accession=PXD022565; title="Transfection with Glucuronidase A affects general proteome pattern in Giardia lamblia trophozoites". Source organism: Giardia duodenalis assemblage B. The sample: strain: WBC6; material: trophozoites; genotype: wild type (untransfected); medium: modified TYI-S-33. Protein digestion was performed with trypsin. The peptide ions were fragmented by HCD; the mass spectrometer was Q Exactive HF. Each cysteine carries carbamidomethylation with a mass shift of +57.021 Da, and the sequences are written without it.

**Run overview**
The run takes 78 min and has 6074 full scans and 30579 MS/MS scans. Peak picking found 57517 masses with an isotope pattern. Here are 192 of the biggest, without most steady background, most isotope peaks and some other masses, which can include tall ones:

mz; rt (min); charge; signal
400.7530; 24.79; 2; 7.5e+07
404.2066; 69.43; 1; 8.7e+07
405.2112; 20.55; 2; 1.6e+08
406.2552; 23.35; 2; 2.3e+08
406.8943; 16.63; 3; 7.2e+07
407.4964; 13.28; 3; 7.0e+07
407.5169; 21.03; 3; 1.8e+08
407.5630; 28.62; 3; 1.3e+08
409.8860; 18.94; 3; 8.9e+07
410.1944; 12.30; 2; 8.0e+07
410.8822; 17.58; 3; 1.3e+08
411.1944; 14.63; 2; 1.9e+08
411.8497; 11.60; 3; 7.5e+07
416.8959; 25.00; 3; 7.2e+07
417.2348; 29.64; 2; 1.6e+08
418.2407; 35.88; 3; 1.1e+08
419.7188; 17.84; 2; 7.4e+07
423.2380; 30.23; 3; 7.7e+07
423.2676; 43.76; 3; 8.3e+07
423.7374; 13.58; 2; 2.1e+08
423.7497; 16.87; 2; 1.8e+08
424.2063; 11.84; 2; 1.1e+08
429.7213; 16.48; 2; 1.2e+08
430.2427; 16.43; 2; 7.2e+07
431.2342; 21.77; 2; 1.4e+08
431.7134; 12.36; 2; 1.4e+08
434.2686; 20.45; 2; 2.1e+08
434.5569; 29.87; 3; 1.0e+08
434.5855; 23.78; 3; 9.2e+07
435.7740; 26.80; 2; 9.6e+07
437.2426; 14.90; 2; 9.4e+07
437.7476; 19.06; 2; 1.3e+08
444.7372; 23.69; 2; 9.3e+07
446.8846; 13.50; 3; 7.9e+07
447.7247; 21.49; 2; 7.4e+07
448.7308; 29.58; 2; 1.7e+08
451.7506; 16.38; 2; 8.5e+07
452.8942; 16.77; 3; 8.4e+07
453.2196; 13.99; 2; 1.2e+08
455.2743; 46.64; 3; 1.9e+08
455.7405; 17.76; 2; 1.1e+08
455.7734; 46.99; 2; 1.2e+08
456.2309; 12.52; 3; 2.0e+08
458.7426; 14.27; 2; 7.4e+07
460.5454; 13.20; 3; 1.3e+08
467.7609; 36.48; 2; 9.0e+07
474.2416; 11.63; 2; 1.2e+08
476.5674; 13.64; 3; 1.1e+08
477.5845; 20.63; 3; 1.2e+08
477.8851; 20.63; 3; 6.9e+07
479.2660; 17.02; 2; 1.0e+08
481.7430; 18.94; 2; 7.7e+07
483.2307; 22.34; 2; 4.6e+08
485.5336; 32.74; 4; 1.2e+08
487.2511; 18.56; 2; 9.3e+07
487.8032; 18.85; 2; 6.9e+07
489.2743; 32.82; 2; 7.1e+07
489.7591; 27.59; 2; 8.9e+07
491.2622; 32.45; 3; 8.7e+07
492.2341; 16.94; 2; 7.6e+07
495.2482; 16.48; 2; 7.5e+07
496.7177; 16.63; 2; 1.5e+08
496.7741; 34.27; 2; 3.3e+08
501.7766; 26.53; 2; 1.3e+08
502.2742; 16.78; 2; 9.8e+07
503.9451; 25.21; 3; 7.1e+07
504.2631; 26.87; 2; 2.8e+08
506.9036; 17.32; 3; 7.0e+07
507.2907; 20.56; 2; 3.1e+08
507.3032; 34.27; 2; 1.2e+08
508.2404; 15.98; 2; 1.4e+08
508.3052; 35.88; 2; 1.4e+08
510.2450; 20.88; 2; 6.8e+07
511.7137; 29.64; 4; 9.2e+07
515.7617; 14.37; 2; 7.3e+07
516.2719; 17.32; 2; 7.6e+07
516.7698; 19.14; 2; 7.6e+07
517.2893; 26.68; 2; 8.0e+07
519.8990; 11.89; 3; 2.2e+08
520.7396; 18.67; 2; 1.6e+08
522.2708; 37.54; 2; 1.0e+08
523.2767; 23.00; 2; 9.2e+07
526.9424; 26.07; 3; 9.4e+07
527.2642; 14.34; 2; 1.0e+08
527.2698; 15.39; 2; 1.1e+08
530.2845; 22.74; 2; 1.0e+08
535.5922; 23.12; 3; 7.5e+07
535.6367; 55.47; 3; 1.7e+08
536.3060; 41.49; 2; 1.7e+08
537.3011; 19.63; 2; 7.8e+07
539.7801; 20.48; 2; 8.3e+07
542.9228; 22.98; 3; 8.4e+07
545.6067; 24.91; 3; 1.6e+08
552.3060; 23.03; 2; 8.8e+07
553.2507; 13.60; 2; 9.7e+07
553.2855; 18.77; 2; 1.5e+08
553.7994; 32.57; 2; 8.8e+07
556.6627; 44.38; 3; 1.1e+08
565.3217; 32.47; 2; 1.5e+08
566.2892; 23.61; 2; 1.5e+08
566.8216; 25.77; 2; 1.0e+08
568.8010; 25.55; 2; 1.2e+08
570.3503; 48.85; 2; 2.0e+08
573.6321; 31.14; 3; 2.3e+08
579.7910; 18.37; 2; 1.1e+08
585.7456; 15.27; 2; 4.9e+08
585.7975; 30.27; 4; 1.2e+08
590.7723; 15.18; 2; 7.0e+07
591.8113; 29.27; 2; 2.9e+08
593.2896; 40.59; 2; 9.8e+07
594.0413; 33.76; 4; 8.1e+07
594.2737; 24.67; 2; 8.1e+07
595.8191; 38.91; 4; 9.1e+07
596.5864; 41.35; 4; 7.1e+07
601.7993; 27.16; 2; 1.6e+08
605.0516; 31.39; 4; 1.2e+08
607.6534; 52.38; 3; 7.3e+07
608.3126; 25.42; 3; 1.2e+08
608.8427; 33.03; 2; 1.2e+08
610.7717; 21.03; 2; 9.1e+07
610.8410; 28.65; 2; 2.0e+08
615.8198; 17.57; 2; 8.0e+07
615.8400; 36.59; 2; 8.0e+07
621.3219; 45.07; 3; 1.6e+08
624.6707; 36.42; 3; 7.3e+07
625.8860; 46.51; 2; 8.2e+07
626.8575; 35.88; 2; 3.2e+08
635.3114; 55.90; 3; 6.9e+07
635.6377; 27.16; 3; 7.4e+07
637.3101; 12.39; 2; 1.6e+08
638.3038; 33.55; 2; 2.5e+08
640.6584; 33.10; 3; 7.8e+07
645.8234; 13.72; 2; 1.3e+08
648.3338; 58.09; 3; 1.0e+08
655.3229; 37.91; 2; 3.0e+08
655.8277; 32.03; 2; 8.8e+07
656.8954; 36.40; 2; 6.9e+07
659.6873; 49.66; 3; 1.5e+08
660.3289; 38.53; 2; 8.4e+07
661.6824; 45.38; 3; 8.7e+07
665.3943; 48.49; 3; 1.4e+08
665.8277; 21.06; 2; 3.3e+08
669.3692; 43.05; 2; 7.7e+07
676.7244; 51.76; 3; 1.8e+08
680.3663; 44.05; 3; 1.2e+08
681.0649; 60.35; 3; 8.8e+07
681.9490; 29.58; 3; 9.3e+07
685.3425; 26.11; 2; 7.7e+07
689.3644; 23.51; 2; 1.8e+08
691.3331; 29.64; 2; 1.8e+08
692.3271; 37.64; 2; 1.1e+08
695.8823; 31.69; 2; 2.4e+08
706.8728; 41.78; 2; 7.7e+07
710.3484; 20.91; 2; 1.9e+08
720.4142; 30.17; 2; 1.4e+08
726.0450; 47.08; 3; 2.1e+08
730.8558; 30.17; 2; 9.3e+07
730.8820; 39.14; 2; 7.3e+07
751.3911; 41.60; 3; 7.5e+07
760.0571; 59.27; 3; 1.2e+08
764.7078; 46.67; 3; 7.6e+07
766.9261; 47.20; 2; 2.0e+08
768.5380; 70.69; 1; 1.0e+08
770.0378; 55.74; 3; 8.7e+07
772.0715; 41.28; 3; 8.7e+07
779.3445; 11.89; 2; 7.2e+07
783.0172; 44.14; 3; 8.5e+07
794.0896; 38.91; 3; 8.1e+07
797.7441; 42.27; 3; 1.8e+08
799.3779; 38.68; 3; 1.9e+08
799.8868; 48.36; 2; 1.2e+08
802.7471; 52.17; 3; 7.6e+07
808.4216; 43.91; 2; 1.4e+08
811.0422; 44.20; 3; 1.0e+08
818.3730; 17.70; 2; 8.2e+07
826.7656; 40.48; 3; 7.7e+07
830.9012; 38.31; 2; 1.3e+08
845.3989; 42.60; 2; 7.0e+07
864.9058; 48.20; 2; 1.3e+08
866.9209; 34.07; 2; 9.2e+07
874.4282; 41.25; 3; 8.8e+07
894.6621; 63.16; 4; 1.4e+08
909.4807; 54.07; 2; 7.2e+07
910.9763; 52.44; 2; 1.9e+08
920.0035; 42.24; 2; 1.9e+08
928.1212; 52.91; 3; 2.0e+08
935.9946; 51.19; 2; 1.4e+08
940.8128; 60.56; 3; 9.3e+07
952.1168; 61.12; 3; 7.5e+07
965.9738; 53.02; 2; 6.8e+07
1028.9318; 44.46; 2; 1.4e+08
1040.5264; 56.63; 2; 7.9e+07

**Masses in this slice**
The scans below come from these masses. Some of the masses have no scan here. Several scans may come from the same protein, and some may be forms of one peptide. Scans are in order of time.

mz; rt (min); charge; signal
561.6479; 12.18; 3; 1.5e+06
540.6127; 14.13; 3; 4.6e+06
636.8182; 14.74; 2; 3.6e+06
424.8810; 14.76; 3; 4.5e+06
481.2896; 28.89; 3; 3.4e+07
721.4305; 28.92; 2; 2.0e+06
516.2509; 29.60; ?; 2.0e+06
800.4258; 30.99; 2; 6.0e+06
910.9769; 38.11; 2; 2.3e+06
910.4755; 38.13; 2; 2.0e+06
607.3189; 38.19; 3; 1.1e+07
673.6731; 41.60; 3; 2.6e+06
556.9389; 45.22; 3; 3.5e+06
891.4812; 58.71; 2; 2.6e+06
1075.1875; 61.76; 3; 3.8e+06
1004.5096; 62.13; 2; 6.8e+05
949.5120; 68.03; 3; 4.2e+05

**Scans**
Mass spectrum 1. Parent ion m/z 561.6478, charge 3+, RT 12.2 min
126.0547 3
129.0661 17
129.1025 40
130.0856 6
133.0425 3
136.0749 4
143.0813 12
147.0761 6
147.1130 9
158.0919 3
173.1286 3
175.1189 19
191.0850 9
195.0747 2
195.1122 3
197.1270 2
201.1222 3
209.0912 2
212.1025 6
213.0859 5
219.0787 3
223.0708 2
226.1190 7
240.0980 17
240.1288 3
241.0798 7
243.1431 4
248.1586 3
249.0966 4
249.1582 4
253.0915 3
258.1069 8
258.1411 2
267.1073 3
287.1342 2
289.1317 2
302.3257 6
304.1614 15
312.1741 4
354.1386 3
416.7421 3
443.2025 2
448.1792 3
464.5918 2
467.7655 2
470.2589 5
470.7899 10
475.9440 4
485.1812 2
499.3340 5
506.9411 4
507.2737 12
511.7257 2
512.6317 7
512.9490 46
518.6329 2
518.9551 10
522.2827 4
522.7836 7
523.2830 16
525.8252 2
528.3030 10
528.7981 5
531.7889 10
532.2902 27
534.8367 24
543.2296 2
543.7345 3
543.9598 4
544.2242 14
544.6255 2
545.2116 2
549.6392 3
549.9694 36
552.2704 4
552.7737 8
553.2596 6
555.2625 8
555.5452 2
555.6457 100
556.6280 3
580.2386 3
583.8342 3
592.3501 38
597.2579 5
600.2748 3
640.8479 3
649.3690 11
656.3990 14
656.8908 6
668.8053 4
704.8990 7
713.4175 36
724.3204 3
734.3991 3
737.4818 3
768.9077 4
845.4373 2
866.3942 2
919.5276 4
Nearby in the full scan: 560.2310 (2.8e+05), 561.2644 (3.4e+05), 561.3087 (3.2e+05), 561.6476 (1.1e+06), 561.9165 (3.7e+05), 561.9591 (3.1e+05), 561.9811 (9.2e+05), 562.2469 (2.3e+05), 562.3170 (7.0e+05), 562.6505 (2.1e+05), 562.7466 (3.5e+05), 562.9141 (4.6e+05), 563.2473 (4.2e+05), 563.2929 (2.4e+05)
Fragment matches: 147.1130 -> y1 +K | 499.3340 -> y4 +PVR | 534.8367 -> y9^2+ | 592.3501 -> y10^2+ +D | 656.3990 -> y11^2+ +K | 713.4175 -> y12^2+ +N | 518.6329 -> y13^3+ +Q | 258.1069 -> b2 +EQ | 768.9077 -> b13^2+ | 129.1025 -> y1-H2O | 130.0856 -> y1-NH3 | 737.4818 -> y6-NH3 | 525.8252 -> y9-H2O^2+ | 583.8342 -> y10-NH3^2+ | 704.8990 -> y12-NH3^2+ | 240.0980 -> b2-H2O | 241.0798 -> b2-NH3 | 354.1386 -> b3-H2O | 597.2579 -> b5-H2O | 555.6457 -> prec-H2O^3+
Best candidate: EQNKDQSVVRPVRK
Chance of being right: 90%
Competing matches: -

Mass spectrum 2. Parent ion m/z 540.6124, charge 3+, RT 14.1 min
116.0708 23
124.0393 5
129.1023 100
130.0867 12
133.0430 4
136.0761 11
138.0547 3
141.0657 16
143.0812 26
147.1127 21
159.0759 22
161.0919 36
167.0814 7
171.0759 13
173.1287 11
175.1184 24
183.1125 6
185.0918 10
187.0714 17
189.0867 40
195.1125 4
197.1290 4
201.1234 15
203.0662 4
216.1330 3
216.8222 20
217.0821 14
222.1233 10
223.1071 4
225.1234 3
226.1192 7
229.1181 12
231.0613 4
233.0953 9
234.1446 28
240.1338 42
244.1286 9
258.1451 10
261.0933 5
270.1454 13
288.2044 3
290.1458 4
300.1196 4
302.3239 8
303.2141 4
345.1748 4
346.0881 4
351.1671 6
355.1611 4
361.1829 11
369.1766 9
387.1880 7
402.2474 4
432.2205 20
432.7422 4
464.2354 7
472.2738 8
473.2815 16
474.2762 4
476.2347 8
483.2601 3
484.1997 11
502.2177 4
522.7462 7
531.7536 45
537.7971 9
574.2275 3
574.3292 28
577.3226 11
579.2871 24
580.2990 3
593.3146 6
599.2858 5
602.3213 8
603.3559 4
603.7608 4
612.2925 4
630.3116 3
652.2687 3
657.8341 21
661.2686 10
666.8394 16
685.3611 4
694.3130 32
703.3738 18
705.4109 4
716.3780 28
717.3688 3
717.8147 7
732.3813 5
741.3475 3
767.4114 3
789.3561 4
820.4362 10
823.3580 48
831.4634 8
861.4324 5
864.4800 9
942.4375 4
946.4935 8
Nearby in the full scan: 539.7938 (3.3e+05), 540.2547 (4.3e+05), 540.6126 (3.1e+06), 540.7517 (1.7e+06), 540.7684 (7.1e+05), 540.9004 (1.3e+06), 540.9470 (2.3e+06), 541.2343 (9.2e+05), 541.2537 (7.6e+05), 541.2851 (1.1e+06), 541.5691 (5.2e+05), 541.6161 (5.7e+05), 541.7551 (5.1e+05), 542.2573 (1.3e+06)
Fragment matches: 175.1184 -> y1 +R | 288.2044 -> y2 +L | 402.2474 -> y3 +N | 473.2815 -> y4 +A | 574.3292 -> y5 +T | 703.3738 -> y6 +E | 831.4634 -> y7 +K | 946.4935 -> y8 +D | 537.7971 -> y9^2+ +K | 602.3213 -> y10^2+ +E | 666.8394 -> y11^2+ +E | 716.3780 -> y12^2+ +V | 189.0867 -> b2 +ST | 789.3561 -> b7 | 685.3611 -> y6-H2O | 593.3146 -> y10-H2O^2+ | 657.8341 -> y11-H2O^2+ | 171.0759 -> b2-H2O | 270.1454 -> b3-H2O | 161.0919 -> a2 | 369.1766 -> int EEK-H2O | 387.1880 -> int EEK
Best candidate: STVEEKDKETANLR
Chance of being right: 99%
Competing matches: -

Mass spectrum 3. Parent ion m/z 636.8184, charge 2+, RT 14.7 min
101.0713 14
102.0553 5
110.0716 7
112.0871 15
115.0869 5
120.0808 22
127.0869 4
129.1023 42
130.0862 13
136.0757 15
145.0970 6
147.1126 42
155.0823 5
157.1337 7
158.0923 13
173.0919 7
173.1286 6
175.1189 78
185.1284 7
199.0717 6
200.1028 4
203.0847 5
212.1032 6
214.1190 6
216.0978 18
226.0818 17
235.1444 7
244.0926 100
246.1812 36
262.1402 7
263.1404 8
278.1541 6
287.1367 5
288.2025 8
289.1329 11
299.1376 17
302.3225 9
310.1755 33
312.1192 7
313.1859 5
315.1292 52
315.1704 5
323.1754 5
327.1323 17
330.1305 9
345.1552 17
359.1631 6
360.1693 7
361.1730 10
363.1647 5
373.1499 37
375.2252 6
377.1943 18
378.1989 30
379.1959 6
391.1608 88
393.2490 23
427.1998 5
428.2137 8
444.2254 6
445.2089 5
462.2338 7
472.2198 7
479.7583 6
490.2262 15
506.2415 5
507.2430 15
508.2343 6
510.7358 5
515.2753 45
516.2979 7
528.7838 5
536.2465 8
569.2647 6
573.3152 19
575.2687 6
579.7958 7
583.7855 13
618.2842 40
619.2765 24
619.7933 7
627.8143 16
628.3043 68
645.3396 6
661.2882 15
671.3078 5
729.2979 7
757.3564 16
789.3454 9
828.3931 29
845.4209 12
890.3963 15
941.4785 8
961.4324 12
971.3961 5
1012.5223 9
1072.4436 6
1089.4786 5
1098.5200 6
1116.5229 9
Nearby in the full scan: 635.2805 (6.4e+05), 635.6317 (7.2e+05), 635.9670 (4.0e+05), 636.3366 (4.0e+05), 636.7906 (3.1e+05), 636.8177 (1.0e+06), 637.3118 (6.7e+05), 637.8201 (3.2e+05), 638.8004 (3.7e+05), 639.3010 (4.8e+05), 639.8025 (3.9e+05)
Fragment matches: 175.1189 -> y1 +R | 516.2979 -> y4 +ANR | 645.3396 -> y5 +E | 323.1754 -> y5^2+ | 845.4209 -> y7 +AE | 479.7583 -> y8^2+ +I | 515.2753 -> y9^2+ +A | 579.7958 -> y10^2+ +E | 244.0926 -> b2 +NE | 315.1292 -> b3 +A | 428.2137 -> b4 +I | 1098.5200 -> b10 | 158.0923 -> y1-NH3 | 757.3564 -> y6-NH3 | 828.3931 -> y7-NH3 | 941.4785 -> y8-NH3 | 1012.5223 -> y9-NH3 | 226.0818 -> b2-H2O | 216.0978 -> a2 | 287.1367 -> a3 | 627.8143 -> prec-H2O^2+ | 312.1192 -> int AEE-H2O | 330.1305 -> int AEE | 102.0553 -> E immonium | 112.0871 -> R-NH3 immonium
Best candidate: NEAIAEEANRR
Chance of being right: 99%
Competing matches: -
Likely also present: LAQATQGGENER, 2+, precursor 637.31. Ions: 185.1284 -> b2 | 313.1859 -> b3 | 661.2882 -> y6 | 789.3454 -> y7 | 890.3963 -> y8 | 961.4324 -> y9

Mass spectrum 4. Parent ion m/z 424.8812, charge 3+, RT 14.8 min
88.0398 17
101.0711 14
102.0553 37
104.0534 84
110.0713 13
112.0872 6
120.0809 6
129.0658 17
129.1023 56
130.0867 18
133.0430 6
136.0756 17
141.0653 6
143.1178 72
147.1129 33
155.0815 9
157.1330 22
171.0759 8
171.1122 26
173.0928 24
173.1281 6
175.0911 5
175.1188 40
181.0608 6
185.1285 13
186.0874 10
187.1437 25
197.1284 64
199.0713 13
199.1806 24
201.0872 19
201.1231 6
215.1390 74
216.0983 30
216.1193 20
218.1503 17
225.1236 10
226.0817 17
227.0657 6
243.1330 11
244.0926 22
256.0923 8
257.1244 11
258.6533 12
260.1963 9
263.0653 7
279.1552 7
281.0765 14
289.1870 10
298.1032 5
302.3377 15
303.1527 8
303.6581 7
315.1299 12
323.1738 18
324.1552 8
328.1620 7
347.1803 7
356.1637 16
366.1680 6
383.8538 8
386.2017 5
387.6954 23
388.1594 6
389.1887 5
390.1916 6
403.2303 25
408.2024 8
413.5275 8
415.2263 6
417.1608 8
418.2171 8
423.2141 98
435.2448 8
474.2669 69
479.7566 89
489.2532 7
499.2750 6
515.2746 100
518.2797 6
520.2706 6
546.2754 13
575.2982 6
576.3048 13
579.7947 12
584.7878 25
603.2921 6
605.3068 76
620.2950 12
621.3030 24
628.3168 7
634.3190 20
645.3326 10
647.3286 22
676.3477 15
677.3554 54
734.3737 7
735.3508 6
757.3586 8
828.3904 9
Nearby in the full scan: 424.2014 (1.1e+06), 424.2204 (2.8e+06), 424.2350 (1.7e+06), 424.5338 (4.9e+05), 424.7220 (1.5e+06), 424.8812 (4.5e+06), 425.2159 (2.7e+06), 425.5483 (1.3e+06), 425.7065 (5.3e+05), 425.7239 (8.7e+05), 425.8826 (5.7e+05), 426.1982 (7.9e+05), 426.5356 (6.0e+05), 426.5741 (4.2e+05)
The same neutral mass as scan 3, at another charge and at about the same time. The peaks in common include that scan's b2, b3, y1, y5^2+, y8^2+, y9^2+ and y10^2+.
Fragment matches: 175.1188 -> y1 +R | 258.6533 -> y4^2+ +ANR | 323.1738 -> y5^2+ +E | 387.6954 -> y6^2+ +E | 423.2141 -> y7^2+ +A | 479.7566 -> y8^2+ +I | 515.2746 -> y9^2+ +A | 579.7947 -> y10^2+ +E | 244.0926 -> b2 +NE | 315.1299 -> b3 +A | 499.2750 -> y4-NH3 | 628.3168 -> y5-NH3 | 757.3586 -> y6-NH3 | 828.3904 -> y7-NH3 | 226.0817 -> b2-H2O | 227.0657 -> b2-NH3 | 298.1032 -> b3-NH3 | 216.0983 -> a2 | 102.0553 -> E immonium | 112.0872 -> R-NH3 immonium
Best candidate: NEAIAEEANRR
Chance of being right: 99%
Competing matches: -
Likely also present: EIMANAAK, 2+, precursor 424.22. Ions: 147.1129 -> y1 | 218.1503 -> y2 | 243.1330 -> b2 | 289.1870 -> y3 | 403.2303 -> y4 | 474.2669 -> y5 | 605.3068 -> y6

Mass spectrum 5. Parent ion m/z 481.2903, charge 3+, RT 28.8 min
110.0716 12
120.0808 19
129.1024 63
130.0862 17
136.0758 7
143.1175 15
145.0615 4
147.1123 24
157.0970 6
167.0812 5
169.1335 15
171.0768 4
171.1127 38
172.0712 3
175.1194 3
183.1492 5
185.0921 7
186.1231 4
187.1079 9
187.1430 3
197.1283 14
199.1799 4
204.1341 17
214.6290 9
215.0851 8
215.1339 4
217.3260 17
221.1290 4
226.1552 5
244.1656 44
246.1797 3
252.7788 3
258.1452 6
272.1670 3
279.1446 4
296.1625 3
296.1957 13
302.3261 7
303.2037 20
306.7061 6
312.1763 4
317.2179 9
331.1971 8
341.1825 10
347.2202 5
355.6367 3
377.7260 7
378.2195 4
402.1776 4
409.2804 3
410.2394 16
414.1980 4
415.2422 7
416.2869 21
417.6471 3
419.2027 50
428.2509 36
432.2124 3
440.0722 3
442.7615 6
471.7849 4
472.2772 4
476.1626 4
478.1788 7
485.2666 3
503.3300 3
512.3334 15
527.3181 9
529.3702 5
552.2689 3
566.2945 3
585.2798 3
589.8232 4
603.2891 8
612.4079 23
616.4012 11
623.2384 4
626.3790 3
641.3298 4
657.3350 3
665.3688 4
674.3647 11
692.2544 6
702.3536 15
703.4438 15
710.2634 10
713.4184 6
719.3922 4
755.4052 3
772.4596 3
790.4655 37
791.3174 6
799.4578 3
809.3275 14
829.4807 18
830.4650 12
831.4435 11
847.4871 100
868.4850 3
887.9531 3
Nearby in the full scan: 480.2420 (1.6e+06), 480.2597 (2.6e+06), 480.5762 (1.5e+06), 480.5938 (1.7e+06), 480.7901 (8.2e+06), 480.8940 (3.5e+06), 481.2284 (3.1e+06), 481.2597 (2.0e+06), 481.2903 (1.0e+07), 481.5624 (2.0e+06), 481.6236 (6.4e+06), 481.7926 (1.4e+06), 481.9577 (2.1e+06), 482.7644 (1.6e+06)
Fragment matches: 147.1123 -> y1 +K | 204.1341 -> y2 +G | 317.2179 -> y3 +L | 416.2869 -> y4 +V | 612.4079 -> y6 +PV | 306.7061 -> y6^2+ | 512.3334 -> y10^2+ | 419.2027 -> b3 +RFD | 603.2891 -> b5 +PS | 702.3536 -> b6 +V | 129.1024 -> y1-H2O | 130.0862 -> y1-NH3 | 186.1231 -> y2-H2O | 187.1079 -> y2-NH3 | 503.3300 -> y10-H2O^2+ | 402.1776 -> b3-NH3 | 585.2798 -> b5-H2O | 674.3647 -> a6 | 296.1957 -> int PVV | 409.2804 -> int PVVL | 120.0808 -> F immonium
Best candidate: RFDPSVKPVVLGK
Chance of being right: 99%
Competing matches: -

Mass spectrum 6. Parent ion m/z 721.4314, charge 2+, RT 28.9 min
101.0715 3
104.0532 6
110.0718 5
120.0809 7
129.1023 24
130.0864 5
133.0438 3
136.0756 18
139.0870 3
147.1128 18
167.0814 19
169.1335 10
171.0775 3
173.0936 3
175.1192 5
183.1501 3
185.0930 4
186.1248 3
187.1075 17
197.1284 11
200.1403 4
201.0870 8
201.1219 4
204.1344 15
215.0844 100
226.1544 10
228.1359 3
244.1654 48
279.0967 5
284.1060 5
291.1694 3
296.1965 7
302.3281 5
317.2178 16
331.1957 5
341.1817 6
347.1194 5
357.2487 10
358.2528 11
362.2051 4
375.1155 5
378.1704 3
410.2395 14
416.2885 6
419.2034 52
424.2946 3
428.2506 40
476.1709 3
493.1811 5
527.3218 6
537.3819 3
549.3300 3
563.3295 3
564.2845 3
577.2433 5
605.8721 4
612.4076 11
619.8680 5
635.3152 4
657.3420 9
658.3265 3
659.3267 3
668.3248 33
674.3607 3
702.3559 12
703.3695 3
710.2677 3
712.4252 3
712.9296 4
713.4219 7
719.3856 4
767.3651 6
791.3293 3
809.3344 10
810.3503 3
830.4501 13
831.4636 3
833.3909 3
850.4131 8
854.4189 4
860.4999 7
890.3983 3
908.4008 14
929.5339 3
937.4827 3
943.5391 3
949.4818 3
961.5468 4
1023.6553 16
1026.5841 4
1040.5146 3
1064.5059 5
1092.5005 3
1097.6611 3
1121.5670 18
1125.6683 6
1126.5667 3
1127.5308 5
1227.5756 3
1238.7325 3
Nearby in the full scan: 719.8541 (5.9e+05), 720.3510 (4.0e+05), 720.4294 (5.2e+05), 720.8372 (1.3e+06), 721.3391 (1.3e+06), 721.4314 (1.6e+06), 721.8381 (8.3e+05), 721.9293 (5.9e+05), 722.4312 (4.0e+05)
The same neutral mass as scan 5, at another charge and at about the same time. Shared peaks include scan 5's b3, b6, y1, y2, y3, y4 and y6.
Fragment matches: 147.1128 -> y1 +K | 204.1344 -> y2 +G | 317.2178 -> y3 +L | 416.2885 -> y4 +V | 612.4076 -> y6 +PV | 1023.6553 -> y10 | 419.2034 -> b3 +RFD | 702.3559 -> b6 +PSV | 830.4501 -> b7 +K | 1026.5841 -> b9 +PV | 563.3295 -> b10^2+ +V | 1238.7325 -> b11 +L | 619.8680 -> b11^2+ | 129.1023 -> y1-H2O | 130.0864 -> y1-NH3 | 186.1248 -> y2-H2O | 187.1075 -> y2-NH3 | 674.3607 -> a6 | 712.4252 -> prec-H2O^2+ | 296.1965 -> int PVV | 424.2946 -> int VKPV | 120.0809 -> F immonium | 712.9296 -> prec-H2O^2+ M+1
Best candidate: RFDPSVKPVVLGK
Chance of being right: 99%
Competing matches: -
Likely also present: DVYDVQSAAMAGSK, 2+, precursor 721.34. Ions: 362.2051 -> y4 | 564.2845 -> y6 | 635.3152 -> y7 | 850.4131 -> y9 | 949.4818 -> y10 | 1064.5059 -> y11

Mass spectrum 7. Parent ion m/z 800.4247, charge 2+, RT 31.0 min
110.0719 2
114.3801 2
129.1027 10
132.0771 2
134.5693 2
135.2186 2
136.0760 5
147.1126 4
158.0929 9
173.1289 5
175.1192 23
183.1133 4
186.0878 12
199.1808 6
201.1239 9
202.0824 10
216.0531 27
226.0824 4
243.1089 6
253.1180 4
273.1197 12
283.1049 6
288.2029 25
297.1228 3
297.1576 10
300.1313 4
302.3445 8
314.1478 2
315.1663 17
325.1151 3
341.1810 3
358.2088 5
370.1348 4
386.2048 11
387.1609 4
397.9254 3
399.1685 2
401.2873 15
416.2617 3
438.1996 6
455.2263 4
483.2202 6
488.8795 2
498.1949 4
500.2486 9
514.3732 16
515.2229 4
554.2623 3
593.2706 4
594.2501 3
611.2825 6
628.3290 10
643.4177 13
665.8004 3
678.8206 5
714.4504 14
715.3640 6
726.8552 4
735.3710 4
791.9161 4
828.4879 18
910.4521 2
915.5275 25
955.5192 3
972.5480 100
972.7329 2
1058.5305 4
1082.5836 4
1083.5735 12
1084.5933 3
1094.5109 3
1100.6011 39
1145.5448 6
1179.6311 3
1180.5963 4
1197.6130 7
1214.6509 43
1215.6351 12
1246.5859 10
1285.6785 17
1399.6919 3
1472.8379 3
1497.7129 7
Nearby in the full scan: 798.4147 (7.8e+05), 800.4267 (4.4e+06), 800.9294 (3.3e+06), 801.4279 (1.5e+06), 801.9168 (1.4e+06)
Fragment matches: 175.1192 -> y1 +R | 288.2029 -> y2 +L | 401.2873 -> y3 +I | 514.3732 -> y4 +L | 643.4177 -> y5 +E | 714.4504 -> y6 +A | 828.4879 -> y7 +N | 915.5275 -> y8 +S | 972.5480 -> y9 +G | 1100.6011 -> y10 +Q | 1214.6509 -> y11 +N | 1285.6785 -> y12 +A | 201.1239 -> b2 +IS | 315.1663 -> b3 +N | 386.2048 -> b4 +A | 500.2486 -> b5 +N | 158.0929 -> y1-NH3 | 955.5192 -> y9-NH3 | 1083.5735 -> y10-NH3 | 1197.6130 -> y11-NH3 | 735.3710 -> y14-NH3^2+ | 183.1133 -> b2-H2O | 297.1576 -> b3-H2O | 483.2202 -> b5-NH3 | 611.2825 -> b6-NH3 | 173.1289 -> a2 | 358.2088 -> a4 | 791.9161 -> prec-NH3^2+ | 186.0878 -> int NA | 202.0824 -> int SN | 243.1089 -> int NQ | 273.1197 -> int SNA | 300.1313 -> int NAN | 314.1478 -> int ANQ | 387.1609 -> int SNAN
Best candidate: ISNANQGSNAELILR
Chance of being right: 99%
Competing matches: -

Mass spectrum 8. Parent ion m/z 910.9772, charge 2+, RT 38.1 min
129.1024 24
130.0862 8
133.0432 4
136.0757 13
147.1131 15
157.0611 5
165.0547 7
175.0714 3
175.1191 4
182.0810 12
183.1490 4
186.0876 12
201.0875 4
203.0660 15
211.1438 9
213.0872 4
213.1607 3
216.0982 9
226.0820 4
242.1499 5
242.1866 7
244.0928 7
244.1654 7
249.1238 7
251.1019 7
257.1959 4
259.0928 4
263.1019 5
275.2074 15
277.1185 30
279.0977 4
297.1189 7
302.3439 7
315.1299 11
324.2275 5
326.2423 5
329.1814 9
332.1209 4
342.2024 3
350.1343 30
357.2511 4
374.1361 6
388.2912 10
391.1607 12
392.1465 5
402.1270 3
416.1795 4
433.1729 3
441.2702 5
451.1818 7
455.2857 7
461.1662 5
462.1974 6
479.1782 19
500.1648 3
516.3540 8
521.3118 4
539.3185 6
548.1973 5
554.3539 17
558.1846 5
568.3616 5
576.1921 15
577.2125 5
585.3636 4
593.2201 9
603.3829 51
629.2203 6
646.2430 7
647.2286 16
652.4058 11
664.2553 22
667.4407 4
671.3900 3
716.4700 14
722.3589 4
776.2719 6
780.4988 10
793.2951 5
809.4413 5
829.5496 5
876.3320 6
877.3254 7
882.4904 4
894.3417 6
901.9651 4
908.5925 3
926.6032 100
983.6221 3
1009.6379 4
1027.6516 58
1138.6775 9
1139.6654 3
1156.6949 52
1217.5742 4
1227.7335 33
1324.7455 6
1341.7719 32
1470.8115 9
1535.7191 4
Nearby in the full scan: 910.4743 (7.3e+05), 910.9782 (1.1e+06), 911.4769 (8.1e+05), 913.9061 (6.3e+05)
Fragment matches: 147.1131 -> y1 +K | 275.2074 -> y2 +K | 388.2912 -> y3 +L | 516.3540 -> y4 +Q | 603.3829 -> y5 +S | 716.4700 -> y6 +I | 829.5496 -> y7 +L | 926.6032 -> y8 +P | 1027.6516 -> y9 +T | 1156.6949 -> y10 +E | 1227.7335 -> y11 +A | 1341.7719 -> y12 +N | 671.3900 -> y12^2+ | 1470.8115 -> y13 +E | 809.4413 -> y14^2+ +F | 203.0660 -> b2 +SD | 350.1343 -> b3 +F | 479.1782 -> b4 +E | 593.2201 -> b5 +N | 664.2553 -> b6 +A | 793.2951 -> b7 +E | 894.3417 -> b8 +T | 1217.5742 -> b11 +PLI | 129.1024 -> y1-H2O | 130.0862 -> y1-NH3 | 257.1959 -> y2-H2O | 585.3636 -> y5-H2O | 908.5925 -> y8-H2O | 455.2857 -> y8-NH3^2+ | 1009.6379 -> y9-H2O | 1138.6775 -> y10-H2O | 1139.6654 -> y10-NH3 | 1324.7455 -> y12-NH3 | 332.1209 -> b3-H2O | 461.1662 -> b4-H2O | 576.1921 -> b5-NH3 | 646.2430 -> b6-H2O | 647.2286 -> b6-NH3 | 776.2719 -> b7-NH3 | 876.3320 -> b8-H2O | 877.3254 -> b8-NH3 | 175.0714 -> a2 | 451.1818 -> a4 | 901.9651 -> prec-NH3^2+ | 183.1490 -> int PL-CO | 186.0876 -> int NA | 201.0875 -> int AE | 211.1438 -> int PL | 216.0982 -> int SQ | 226.0820 -> int EN-H2O | 242.1499 -> int QL | 242.1866 -> int LK | 244.0928 -> int EN | 249.1238 -> int FE-CO | 263.1019 -> int DF | 277.1185 -> int FE | 297.1189 -> int ENA-H2O | 315.1299 -> int ENA | 324.2275 -> int PLI | 329.1814 -> int ISQ | 374.1361 -> int DFE-H2O | 391.1607 -> int FEN | 392.1465 -> int DFE | 416.1795 -> int NAET | 462.1974 -> int FENA | 539.3185 -> int PLISQ | 652.4058 -> int PLISQL
Best candidate: SDFENAETPLISQLKK at M+1
Chance of being right: 99%
Competing matches: -

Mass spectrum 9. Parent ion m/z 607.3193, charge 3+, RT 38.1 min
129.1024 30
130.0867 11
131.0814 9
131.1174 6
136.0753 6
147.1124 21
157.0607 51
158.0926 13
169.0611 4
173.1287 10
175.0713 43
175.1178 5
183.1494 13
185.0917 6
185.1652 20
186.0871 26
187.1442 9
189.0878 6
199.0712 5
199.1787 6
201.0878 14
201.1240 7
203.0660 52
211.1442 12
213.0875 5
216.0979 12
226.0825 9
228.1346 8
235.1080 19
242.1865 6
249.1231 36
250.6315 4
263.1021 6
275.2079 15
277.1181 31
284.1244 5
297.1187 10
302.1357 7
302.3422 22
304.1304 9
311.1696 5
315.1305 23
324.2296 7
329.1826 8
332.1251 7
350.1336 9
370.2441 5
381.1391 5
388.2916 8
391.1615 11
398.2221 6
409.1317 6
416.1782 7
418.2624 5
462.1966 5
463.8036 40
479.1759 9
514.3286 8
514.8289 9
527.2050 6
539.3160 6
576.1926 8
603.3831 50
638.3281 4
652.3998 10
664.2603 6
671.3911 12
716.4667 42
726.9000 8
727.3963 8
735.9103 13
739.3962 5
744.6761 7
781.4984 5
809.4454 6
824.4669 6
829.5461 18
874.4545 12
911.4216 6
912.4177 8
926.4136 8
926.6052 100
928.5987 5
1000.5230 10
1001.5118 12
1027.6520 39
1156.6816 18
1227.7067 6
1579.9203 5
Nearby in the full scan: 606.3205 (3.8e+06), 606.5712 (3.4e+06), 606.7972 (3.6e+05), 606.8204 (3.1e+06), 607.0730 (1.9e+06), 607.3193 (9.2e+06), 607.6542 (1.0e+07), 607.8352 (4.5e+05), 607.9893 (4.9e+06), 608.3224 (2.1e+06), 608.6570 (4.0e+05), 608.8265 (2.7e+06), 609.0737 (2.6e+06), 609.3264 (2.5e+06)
Fragment matches: 147.1124 -> y1 +K | 275.2079 -> y2 +K | 388.2916 -> y3 +L | 603.3831 -> y5 +SQ | 716.4667 -> y6 +I | 829.5461 -> y7 +L | 926.6052 -> y8 +P | 463.8036 -> y8^2+ | 1027.6520 -> y9 +T | 514.3286 -> y9^2+ | 1156.6816 -> y10 +E | 671.3911 -> y12^2+ +NA | 735.9103 -> y13^2+ +E | 809.4454 -> y14^2+ +F | 203.0660 -> b2 +SD | 350.1336 -> b3 +F | 479.1759 -> b4 +E | 664.2603 -> b6 +NA | 129.1024 -> y1-H2O | 130.0867 -> y1-NH3 | 726.9000 -> y13-H2O^2+ | 727.3963 -> y13-NH3^2+ | 332.1251 -> b3-H2O | 576.1926 -> b5-NH3 | 175.0713 -> a2 | 158.0926 -> int NA-CO | 173.1287 -> int IS-CO | 183.1494 -> int PL-CO | 186.0871 -> int NA | 201.0878 -> int AE | 201.1240 -> int IS | 211.1442 -> int PL | 216.0979 -> int SQ | 235.1080 -> int DF-CO | 242.1865 -> int LK | 249.1231 -> int FE-CO | 263.1021 -> int DF | 277.1181 -> int FE | 284.1244 -> int AET-H2O | 297.1187 -> int ENA-H2O | 302.1357 -> int AET | 311.1696 -> int ISQ-H2O | 315.1305 -> int ENA | 324.2296 -> int PLI | 329.1826 -> int ISQ | 370.2441 -> int QLK | 391.1615 -> int FEN | 416.1782 -> int NAET | 462.1966 -> int FENA | 539.3160 -> int PLISQ | 652.3998 -> int PLISQL | 514.8289 -> y9^2+ M+1
Best candidate: SDFENAETPLISQLKK
Chance of being right: 99%
Competing matches: -

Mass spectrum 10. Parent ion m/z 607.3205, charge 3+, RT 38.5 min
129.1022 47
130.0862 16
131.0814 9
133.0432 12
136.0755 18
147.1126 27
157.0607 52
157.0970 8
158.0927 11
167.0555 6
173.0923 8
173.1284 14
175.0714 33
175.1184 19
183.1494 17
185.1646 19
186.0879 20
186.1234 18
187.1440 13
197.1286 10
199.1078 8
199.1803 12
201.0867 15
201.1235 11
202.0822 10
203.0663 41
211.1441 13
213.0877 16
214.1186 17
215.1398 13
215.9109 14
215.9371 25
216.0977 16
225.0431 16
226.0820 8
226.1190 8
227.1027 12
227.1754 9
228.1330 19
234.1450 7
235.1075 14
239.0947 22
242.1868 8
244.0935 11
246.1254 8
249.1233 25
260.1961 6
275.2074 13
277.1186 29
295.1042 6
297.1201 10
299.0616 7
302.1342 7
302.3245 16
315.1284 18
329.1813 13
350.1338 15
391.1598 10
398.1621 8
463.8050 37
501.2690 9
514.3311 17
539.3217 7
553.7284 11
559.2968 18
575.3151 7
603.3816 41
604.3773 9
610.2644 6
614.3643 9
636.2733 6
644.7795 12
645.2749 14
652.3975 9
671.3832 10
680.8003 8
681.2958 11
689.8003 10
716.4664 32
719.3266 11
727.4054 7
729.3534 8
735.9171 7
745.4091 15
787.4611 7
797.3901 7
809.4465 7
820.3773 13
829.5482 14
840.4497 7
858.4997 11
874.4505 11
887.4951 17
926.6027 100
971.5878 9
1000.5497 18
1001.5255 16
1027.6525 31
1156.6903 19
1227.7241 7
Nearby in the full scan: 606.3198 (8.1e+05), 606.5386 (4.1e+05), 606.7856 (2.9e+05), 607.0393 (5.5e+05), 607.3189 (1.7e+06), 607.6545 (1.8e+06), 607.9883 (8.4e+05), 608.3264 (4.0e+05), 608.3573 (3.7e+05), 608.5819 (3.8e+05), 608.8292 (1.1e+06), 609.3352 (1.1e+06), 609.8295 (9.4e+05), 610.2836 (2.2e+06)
The same precursor as scan 9 and at about the same time. The peaks in common include scan 9's y8, y8^2+, y9, y9^2+, y10, y12^2+, y13^2+ and y14^2+.
Fragment matches: 147.1126 -> y1 +K | 275.2074 -> y2 +K | 603.3816 -> y5 +SQL | 716.4664 -> y6 +I | 829.5482 -> y7 +L | 926.6027 -> y8 +P | 463.8050 -> y8^2+ | 1027.6525 -> y9 +T | 514.3311 -> y9^2+ | 1156.6903 -> y10 +E | 1227.7241 -> y11 +A | 614.3643 -> y11^2+ | 671.3832 -> y12^2+ +N | 735.9171 -> y13^2+ +E | 809.4465 -> y14^2+ +F | 203.0663 -> b2 +SD | 350.1338 -> b3 +F | 129.1022 -> y1-H2O | 130.0862 -> y1-NH3 | 727.4054 -> y13-NH3^2+ | 175.0714 -> a2 | 297.1201 -> int ENA-H2O | 302.1342 -> int AET | 315.1284 -> int ENA | 329.1813 -> int ISQ | 391.1598 -> int FEN | 539.3217 -> int PLISQ | 652.3975 -> int PLISQL
Best candidate: SDFENAETPLISQLKK
Chance of being right: 99%
Competing matches: -

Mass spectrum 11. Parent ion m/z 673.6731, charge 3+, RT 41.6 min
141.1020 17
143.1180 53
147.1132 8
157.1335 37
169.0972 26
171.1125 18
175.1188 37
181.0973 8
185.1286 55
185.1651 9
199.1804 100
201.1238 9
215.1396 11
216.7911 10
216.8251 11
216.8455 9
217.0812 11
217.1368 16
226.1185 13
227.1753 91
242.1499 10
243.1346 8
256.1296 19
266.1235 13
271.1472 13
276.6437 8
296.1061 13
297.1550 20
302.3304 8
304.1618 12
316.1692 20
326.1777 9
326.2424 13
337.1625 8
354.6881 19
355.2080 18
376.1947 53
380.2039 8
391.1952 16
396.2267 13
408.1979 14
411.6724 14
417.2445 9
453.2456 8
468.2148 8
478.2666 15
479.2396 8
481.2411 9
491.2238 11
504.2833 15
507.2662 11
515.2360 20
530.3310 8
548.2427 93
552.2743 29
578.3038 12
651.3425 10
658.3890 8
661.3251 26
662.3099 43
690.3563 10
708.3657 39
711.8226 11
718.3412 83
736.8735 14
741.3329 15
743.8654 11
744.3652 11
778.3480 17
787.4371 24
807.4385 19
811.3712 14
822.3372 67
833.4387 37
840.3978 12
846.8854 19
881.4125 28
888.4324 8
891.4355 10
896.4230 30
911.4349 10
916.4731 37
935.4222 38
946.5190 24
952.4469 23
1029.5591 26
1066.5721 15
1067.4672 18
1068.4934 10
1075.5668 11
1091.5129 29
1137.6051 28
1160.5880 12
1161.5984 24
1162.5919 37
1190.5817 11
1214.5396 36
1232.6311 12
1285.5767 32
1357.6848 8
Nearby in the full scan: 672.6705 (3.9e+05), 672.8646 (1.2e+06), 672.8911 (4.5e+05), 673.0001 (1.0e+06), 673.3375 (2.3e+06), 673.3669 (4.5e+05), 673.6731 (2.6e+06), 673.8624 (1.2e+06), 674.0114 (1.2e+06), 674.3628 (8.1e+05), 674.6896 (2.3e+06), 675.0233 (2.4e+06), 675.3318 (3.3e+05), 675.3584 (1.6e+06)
Fragment matches: 175.1188 -> y1 +R | 376.1947 -> y3 +SN | 491.2238 -> y4 +D | 548.2427 -> y5 +G | 661.3251 -> y6 +L | 718.3412 -> y7 +G | 881.4125 -> y8 +Y | 952.4469 -> y9 +A | 1067.4672 -> y10 +D | 1214.5396 -> y11 +F | 1285.5767 -> y12 +A | 711.8226 -> y13^2+ +H | 811.3712 -> y16^2+ +AAG | 846.8854 -> y17^2+ +A | 896.4230 -> y18^2+ +V | 227.1753 -> b2 +LL | 326.2424 -> b3 +V | 1066.5721 -> b11 | 1137.6051 -> b12 +A | 1357.6848 -> b14 +YG | 935.4222 -> y9-NH3 | 468.2148 -> y9-NH3^2+ | 199.1804 -> a2 | 242.1499 -> int VAA | 266.1235 -> int AGH | 337.1625 -> int AAGH | 391.1952 -> int YGLG
Best candidate: LLVAAAGHAFDAYGLGDSNR at M+1
Chance of being right: 99%
Competing matches: -

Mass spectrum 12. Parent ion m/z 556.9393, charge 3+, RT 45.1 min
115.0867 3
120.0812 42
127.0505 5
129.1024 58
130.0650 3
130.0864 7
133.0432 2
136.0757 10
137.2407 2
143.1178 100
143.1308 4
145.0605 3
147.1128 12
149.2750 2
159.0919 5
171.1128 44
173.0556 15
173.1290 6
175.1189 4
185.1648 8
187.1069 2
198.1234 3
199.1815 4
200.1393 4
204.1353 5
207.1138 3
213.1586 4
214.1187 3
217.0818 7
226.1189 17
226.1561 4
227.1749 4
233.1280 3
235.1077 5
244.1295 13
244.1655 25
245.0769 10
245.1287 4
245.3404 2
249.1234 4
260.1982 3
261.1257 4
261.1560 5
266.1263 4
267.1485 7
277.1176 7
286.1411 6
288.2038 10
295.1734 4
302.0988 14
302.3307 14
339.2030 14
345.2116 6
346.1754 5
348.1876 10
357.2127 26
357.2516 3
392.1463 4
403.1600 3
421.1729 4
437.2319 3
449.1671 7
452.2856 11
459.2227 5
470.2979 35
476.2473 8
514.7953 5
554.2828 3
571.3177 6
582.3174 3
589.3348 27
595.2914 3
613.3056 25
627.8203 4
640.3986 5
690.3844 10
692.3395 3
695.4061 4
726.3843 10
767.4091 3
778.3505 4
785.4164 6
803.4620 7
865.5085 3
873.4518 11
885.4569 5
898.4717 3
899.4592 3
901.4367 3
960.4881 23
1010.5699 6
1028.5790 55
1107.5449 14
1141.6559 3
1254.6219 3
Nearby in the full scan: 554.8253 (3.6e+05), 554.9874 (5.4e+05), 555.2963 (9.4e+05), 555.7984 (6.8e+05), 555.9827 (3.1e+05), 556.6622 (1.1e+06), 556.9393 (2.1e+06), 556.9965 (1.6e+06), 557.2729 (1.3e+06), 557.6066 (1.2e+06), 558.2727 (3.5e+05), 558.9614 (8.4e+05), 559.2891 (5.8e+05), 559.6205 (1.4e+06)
Fragment matches: 147.1128 -> y1 +K | 204.1353 -> y2 +G | 261.1560 -> y3 +G | 348.1876 -> y4 +S | 476.2473 -> y5 +Q | 613.3056 -> y6 +H | 726.3843 -> y7 +I | 873.4518 -> y8 +F | 437.2319 -> y8^2+ | 960.4881 -> y9 +S | 1107.5449 -> y10 +F | 554.2828 -> y10^2+ | 1254.6219 -> y11 +F | 627.8203 -> y11^2+ | 692.3395 -> y12^2+ +E | 171.1128 -> b2 +IG | 286.1411 -> b3 +D | 129.1024 -> y1-H2O | 130.0864 -> y1-NH3 | 187.1069 -> y2-NH3 | 244.1295 -> y3-NH3 | 459.2227 -> y5-NH3 | 595.2914 -> y6-H2O | 143.1178 -> a2 | 302.0988 -> int GDE | 392.1463 -> int DEF | 449.1671 -> int GDEF | 120.0812 -> F immonium
Best candidate: IGDEFFSFIHQSGGK
Chance of being right: 99%
Competing matches: -
Likely also present: AVLDKIPQLTPFTPK, 3+, precursor 556.66. Ions: 244.1655 -> y2 | 345.2116 -> y3 | 589.3348 -> y5 | 640.3986 -> b6 | 690.3844 -> y6 | 803.4620 -> y7 | 865.5085 -> b8 | 1028.5790 -> y9 | 1141.6559 -> y10

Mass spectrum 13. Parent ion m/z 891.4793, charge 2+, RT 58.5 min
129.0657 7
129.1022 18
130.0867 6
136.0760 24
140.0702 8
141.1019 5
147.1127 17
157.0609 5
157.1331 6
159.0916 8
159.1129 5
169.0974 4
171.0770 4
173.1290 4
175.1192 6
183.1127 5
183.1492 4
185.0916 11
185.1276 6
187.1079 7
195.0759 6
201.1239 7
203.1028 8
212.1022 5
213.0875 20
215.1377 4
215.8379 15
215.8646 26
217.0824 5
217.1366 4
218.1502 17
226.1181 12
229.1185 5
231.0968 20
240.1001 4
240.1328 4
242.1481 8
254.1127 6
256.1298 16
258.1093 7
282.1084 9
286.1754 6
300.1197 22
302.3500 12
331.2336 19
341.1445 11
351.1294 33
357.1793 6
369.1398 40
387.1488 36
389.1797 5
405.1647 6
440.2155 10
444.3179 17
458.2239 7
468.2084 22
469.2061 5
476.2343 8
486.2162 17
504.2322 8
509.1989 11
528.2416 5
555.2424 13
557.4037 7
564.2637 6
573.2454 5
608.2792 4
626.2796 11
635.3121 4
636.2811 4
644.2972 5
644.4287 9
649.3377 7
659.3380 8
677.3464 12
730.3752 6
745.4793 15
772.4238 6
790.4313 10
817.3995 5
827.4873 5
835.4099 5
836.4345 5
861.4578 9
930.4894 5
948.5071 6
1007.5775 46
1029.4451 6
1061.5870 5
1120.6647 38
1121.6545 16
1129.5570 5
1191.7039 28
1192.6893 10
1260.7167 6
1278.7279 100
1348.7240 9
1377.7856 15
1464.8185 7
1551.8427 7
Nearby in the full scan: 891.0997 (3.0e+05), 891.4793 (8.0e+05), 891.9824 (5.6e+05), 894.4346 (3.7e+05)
Fragment matches: 147.1127 -> y1 +K | 218.1502 -> y2 +A | 331.2336 -> y3 +L | 444.3179 -> y4 +L | 557.4037 -> y5 +L | 644.4287 -> y6 +S | 745.4793 -> y7 +T | 1007.5775 -> y9 +DF | 1120.6647 -> y10 +L | 1191.7039 -> y11 +A | 1278.7279 -> y12 +S | 1377.7856 -> y13 +V | 1464.8185 -> y14 +S | 1551.8427 -> y15 +S | 231.0968 -> b2 +ET | 405.1647 -> b4 +SS | 504.2322 -> b5 +V | 129.1022 -> y1-H2O | 130.0867 -> y1-NH3 | 201.1239 -> y2-NH3 | 1260.7167 -> y12-H2O | 213.0875 -> b2-H2O | 300.1197 -> b3-H2O | 387.1488 -> b4-H2O | 486.2162 -> b5-H2O | 573.2454 -> b6-H2O | 644.2972 -> b7-H2O | 203.1028 -> a2 | 476.2343 -> a5 | 157.1331 -> int AL-CO | 159.1129 -> int SV-CO | 169.0974 -> int SV-H2O | 185.1276 -> int AL | 187.1079 -> int SV | 229.1185 -> int LD
Best candidate: ETSSVSALDFTSLLLAK
Chance of being right: 99%
Competing matches: -

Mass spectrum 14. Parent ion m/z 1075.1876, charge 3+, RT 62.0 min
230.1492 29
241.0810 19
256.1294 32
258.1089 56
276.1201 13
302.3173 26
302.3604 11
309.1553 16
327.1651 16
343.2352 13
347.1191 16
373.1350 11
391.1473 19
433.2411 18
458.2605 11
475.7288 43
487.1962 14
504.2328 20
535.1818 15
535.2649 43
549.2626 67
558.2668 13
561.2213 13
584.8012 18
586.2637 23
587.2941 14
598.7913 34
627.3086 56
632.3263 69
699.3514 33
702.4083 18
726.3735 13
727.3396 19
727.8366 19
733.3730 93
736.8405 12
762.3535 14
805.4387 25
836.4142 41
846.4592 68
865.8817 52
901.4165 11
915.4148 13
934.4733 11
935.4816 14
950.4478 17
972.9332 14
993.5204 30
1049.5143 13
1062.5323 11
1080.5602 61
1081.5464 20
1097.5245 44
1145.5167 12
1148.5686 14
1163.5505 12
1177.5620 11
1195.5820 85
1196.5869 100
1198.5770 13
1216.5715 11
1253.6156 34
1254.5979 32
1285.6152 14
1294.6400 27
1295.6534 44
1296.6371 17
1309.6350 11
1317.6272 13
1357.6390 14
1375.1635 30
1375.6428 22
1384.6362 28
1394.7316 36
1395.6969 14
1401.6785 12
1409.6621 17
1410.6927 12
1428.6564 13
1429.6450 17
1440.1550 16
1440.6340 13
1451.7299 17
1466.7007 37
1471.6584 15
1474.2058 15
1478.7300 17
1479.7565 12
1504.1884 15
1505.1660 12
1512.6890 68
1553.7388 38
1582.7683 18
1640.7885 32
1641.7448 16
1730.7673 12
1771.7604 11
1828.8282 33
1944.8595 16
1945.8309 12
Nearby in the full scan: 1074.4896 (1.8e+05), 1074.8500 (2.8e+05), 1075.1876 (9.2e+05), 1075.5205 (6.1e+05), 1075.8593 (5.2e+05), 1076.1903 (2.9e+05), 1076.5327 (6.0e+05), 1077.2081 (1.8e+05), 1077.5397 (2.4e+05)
Fragment matches: 276.1201 -> y2 +EQ | 391.1473 -> y3 +D | 504.2328 -> y4 +L | 632.3263 -> y5 +K | 733.3730 -> y6 +T | 846.4592 -> y7 +L | 993.5204 -> y8 +F | 1080.5602 -> y9 +S | 1195.5820 -> y10 +D | 1294.6400 -> y11 +V | 1409.6621 -> y12 +D | 1466.7007 -> y13 +G | 1553.7388 -> y14 +S | 1640.7885 -> y15 +S | 1828.8282 -> y17 +GM | 1163.5505 -> y21^2+ | 1428.6564 -> y26^2+ | 1512.6890 -> y28^2+ +PA | 1148.5686 -> b11 | 1295.6534 -> b12 +F | 1394.7316 -> b13 +V | 1451.7299 -> b14 +G | 726.3735 -> b14^2+ | 1582.7683 -> b15 +M | 1474.2058 -> b28^2+ | 258.1089 -> y2-H2O | 373.1350 -> y3-H2O | 487.1962 -> y4-NH3 | 1062.5323 -> y9-H2O | 1177.5620 -> y10-H2O | 1504.1884 -> y28-NH3^2+ | 230.1492 -> int TK | 256.1294 -> int PAS | 327.1651 -> int PASA | 343.2352 -> int LTK | 347.1191 -> int SSGD | 458.2605 -> int TKLD | 586.2637 -> int PASACV | 1196.5869 -> y10 M+1
Best candidate: VVPASACVIHNFVGMSSGDVDSFLTKLDEQ at M+1
Chance of being right: 99%
Competing matches: -

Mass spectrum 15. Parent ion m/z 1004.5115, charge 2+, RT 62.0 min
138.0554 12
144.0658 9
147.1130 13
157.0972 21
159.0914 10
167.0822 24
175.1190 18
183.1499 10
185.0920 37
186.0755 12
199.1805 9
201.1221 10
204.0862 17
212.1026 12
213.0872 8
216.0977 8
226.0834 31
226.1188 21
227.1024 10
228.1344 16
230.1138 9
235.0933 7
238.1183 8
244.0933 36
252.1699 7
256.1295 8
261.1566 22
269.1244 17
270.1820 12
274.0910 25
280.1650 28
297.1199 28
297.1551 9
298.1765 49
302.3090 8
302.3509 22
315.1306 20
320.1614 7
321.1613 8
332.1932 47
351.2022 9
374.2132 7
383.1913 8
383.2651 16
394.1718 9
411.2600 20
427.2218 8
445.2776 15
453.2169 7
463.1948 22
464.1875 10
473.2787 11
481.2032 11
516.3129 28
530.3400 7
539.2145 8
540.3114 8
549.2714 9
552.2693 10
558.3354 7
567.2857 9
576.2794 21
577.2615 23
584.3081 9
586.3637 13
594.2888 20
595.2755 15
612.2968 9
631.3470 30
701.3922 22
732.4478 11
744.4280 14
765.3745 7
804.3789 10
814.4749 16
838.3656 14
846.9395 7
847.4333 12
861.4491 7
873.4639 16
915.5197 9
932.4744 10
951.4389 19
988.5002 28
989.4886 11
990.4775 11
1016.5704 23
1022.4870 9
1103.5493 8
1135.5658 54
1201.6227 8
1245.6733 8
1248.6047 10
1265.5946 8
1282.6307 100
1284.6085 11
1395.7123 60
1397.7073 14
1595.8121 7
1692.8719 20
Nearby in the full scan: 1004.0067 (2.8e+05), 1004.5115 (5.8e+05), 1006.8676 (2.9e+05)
Fragment matches: 147.1130 -> y1 +K | 261.1566 -> y2 +N | 332.1932 -> y3 +A | 445.2776 -> y4 +I | 516.3129 -> y5 +A | 631.3470 -> y6 +D | 744.4280 -> y7 +I | 873.4639 -> y8 +E | 988.5002 -> y9 +D | 1135.5658 -> y10 +F | 1282.6307 -> y11 +F | 1395.7123 -> y12 +I | 1595.8121 -> y14 +SI | 1692.8719 -> y15 +P | 846.9395 -> y15^2+ | 244.0933 -> b2 +EN | 315.1306 -> b3 +A | 612.2968 -> b6 +PSI | 1265.5946 -> y11-NH3 | 226.0834 -> b2-H2O | 297.1199 -> b3-H2O | 394.1718 -> b4-H2O | 481.2032 -> b5-H2O | 594.2888 -> b6-H2O | 595.2755 -> b6-NH3 | 216.0977 -> a2 | 584.3081 -> a6 | 157.0972 -> int PS-CO | 167.0822 -> int PS-H2O | 185.0920 -> int PS | 201.1221 -> int SI | 238.1183 -> int APS-H2O | 256.1295 -> int APS | 280.1650 -> int PSI-H2O | 298.1765 -> int PSI | 411.2600 -> int PSII | 539.2145 -> int FFDE
Best candidate: ENAPSIIFFDEIDAIANK at M+1
Chance of being right: 99%
Competing matches: -

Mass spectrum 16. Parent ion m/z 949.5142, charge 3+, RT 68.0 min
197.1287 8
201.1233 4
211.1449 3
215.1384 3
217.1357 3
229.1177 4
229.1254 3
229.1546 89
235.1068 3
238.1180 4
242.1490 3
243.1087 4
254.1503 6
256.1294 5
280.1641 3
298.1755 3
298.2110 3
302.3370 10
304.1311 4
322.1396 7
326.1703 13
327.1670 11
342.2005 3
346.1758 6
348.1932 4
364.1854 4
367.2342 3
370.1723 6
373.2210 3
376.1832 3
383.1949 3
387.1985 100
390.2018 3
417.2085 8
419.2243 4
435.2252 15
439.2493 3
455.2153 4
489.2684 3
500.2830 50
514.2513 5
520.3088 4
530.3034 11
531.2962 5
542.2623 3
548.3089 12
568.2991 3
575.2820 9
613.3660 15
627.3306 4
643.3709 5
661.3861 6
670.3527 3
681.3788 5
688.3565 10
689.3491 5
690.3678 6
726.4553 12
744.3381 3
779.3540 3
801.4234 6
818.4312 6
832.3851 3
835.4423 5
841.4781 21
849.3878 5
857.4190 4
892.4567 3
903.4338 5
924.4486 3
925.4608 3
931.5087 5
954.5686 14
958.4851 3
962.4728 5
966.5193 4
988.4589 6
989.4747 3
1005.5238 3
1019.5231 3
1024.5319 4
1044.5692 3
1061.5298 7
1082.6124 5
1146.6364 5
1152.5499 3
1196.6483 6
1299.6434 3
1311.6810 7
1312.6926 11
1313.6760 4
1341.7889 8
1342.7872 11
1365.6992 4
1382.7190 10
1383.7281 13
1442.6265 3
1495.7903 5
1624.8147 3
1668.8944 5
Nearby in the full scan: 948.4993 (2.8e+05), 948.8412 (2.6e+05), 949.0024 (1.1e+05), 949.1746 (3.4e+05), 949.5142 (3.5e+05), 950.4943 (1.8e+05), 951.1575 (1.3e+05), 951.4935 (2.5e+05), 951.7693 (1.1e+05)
Fragment matches: 387.1985 -> y3 +PDR | 500.2830 -> y4 +L | 613.3660 -> y5 +L | 726.4553 -> y6 +L | 841.4781 -> y7 +D | 954.5686 -> y8 +I | 1082.6124 -> y9 +Q | 1196.6483 -> y10 +N | 1311.6810 -> y11 +D | 1382.7190 -> y12 +A | 1495.7903 -> y13 +I | 1365.6992 -> y25^2+ | 201.1233 -> b2 +LS | 364.1854 -> b3 +Y | 435.2252 -> b4 +A | 548.3089 -> b5 +L | 661.3861 -> b6 +L | 966.5193 -> b9 +SAF | 370.1723 -> y3-NH3 | 1313.6760 -> y24-NH3^2+ | 346.1758 -> b3-H2O | 417.2085 -> b4-H2O | 530.3034 -> b5-H2O | 643.3709 -> b6-H2O | 1005.5238 -> b10-H2O | 520.3088 -> a5 | 197.1287 -> int PV | 211.1449 -> int LP | 229.1177 -> int VE | 235.1068 -> int YA | 242.1490 -> int QI | 243.1087 -> int NQ | 254.1503 -> int GPV | 298.2110 -> int ALL | 304.1311 -> int SYA-H2O | 322.1396 -> int SYA | 326.1703 -> int PVE | 342.2005 -> int VEI | 348.1932 -> int YAL | 1312.6926 -> y11 M+1 | 1383.7281 -> y12 M+1
Best candidate: LSYALLSAFGPVEIADNQIDLLLPDR at M+3
Chance of being right: 99%
Competing matches: -

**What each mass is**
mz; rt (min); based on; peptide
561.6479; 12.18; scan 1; EQNKDQSVVRPVRK
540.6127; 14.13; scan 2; STVEEKDKETANLR
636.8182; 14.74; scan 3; NEAIAEEANRR
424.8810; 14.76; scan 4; NEAIAEEANRR
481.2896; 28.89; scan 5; RFDPSVKPVVLGK
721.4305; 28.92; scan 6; RFDPSVKPVVLGK
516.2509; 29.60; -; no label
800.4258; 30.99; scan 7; ISNANQGSNAELILR
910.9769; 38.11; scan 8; SDFENAETPLISQLKK at M+1
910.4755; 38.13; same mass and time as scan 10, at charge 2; SDFENAETPLISQLKK
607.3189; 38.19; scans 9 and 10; SDFENAETPLISQLKK
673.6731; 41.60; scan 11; LLVAAAGHAFDAYGLGDSNR at M+1
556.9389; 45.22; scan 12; IGDEFFSFIHQSGGK
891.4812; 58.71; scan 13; ETSSVSALDFTSLLLAK
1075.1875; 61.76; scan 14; VVPASACVIHNFVGMSSGDVDSFLTKLDEQ at M+1
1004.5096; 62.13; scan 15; ENAPSIIFFDEIDAIANK at M+1
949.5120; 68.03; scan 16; LSYALLSAFGPVEIADNQIDLLLPDR at M+3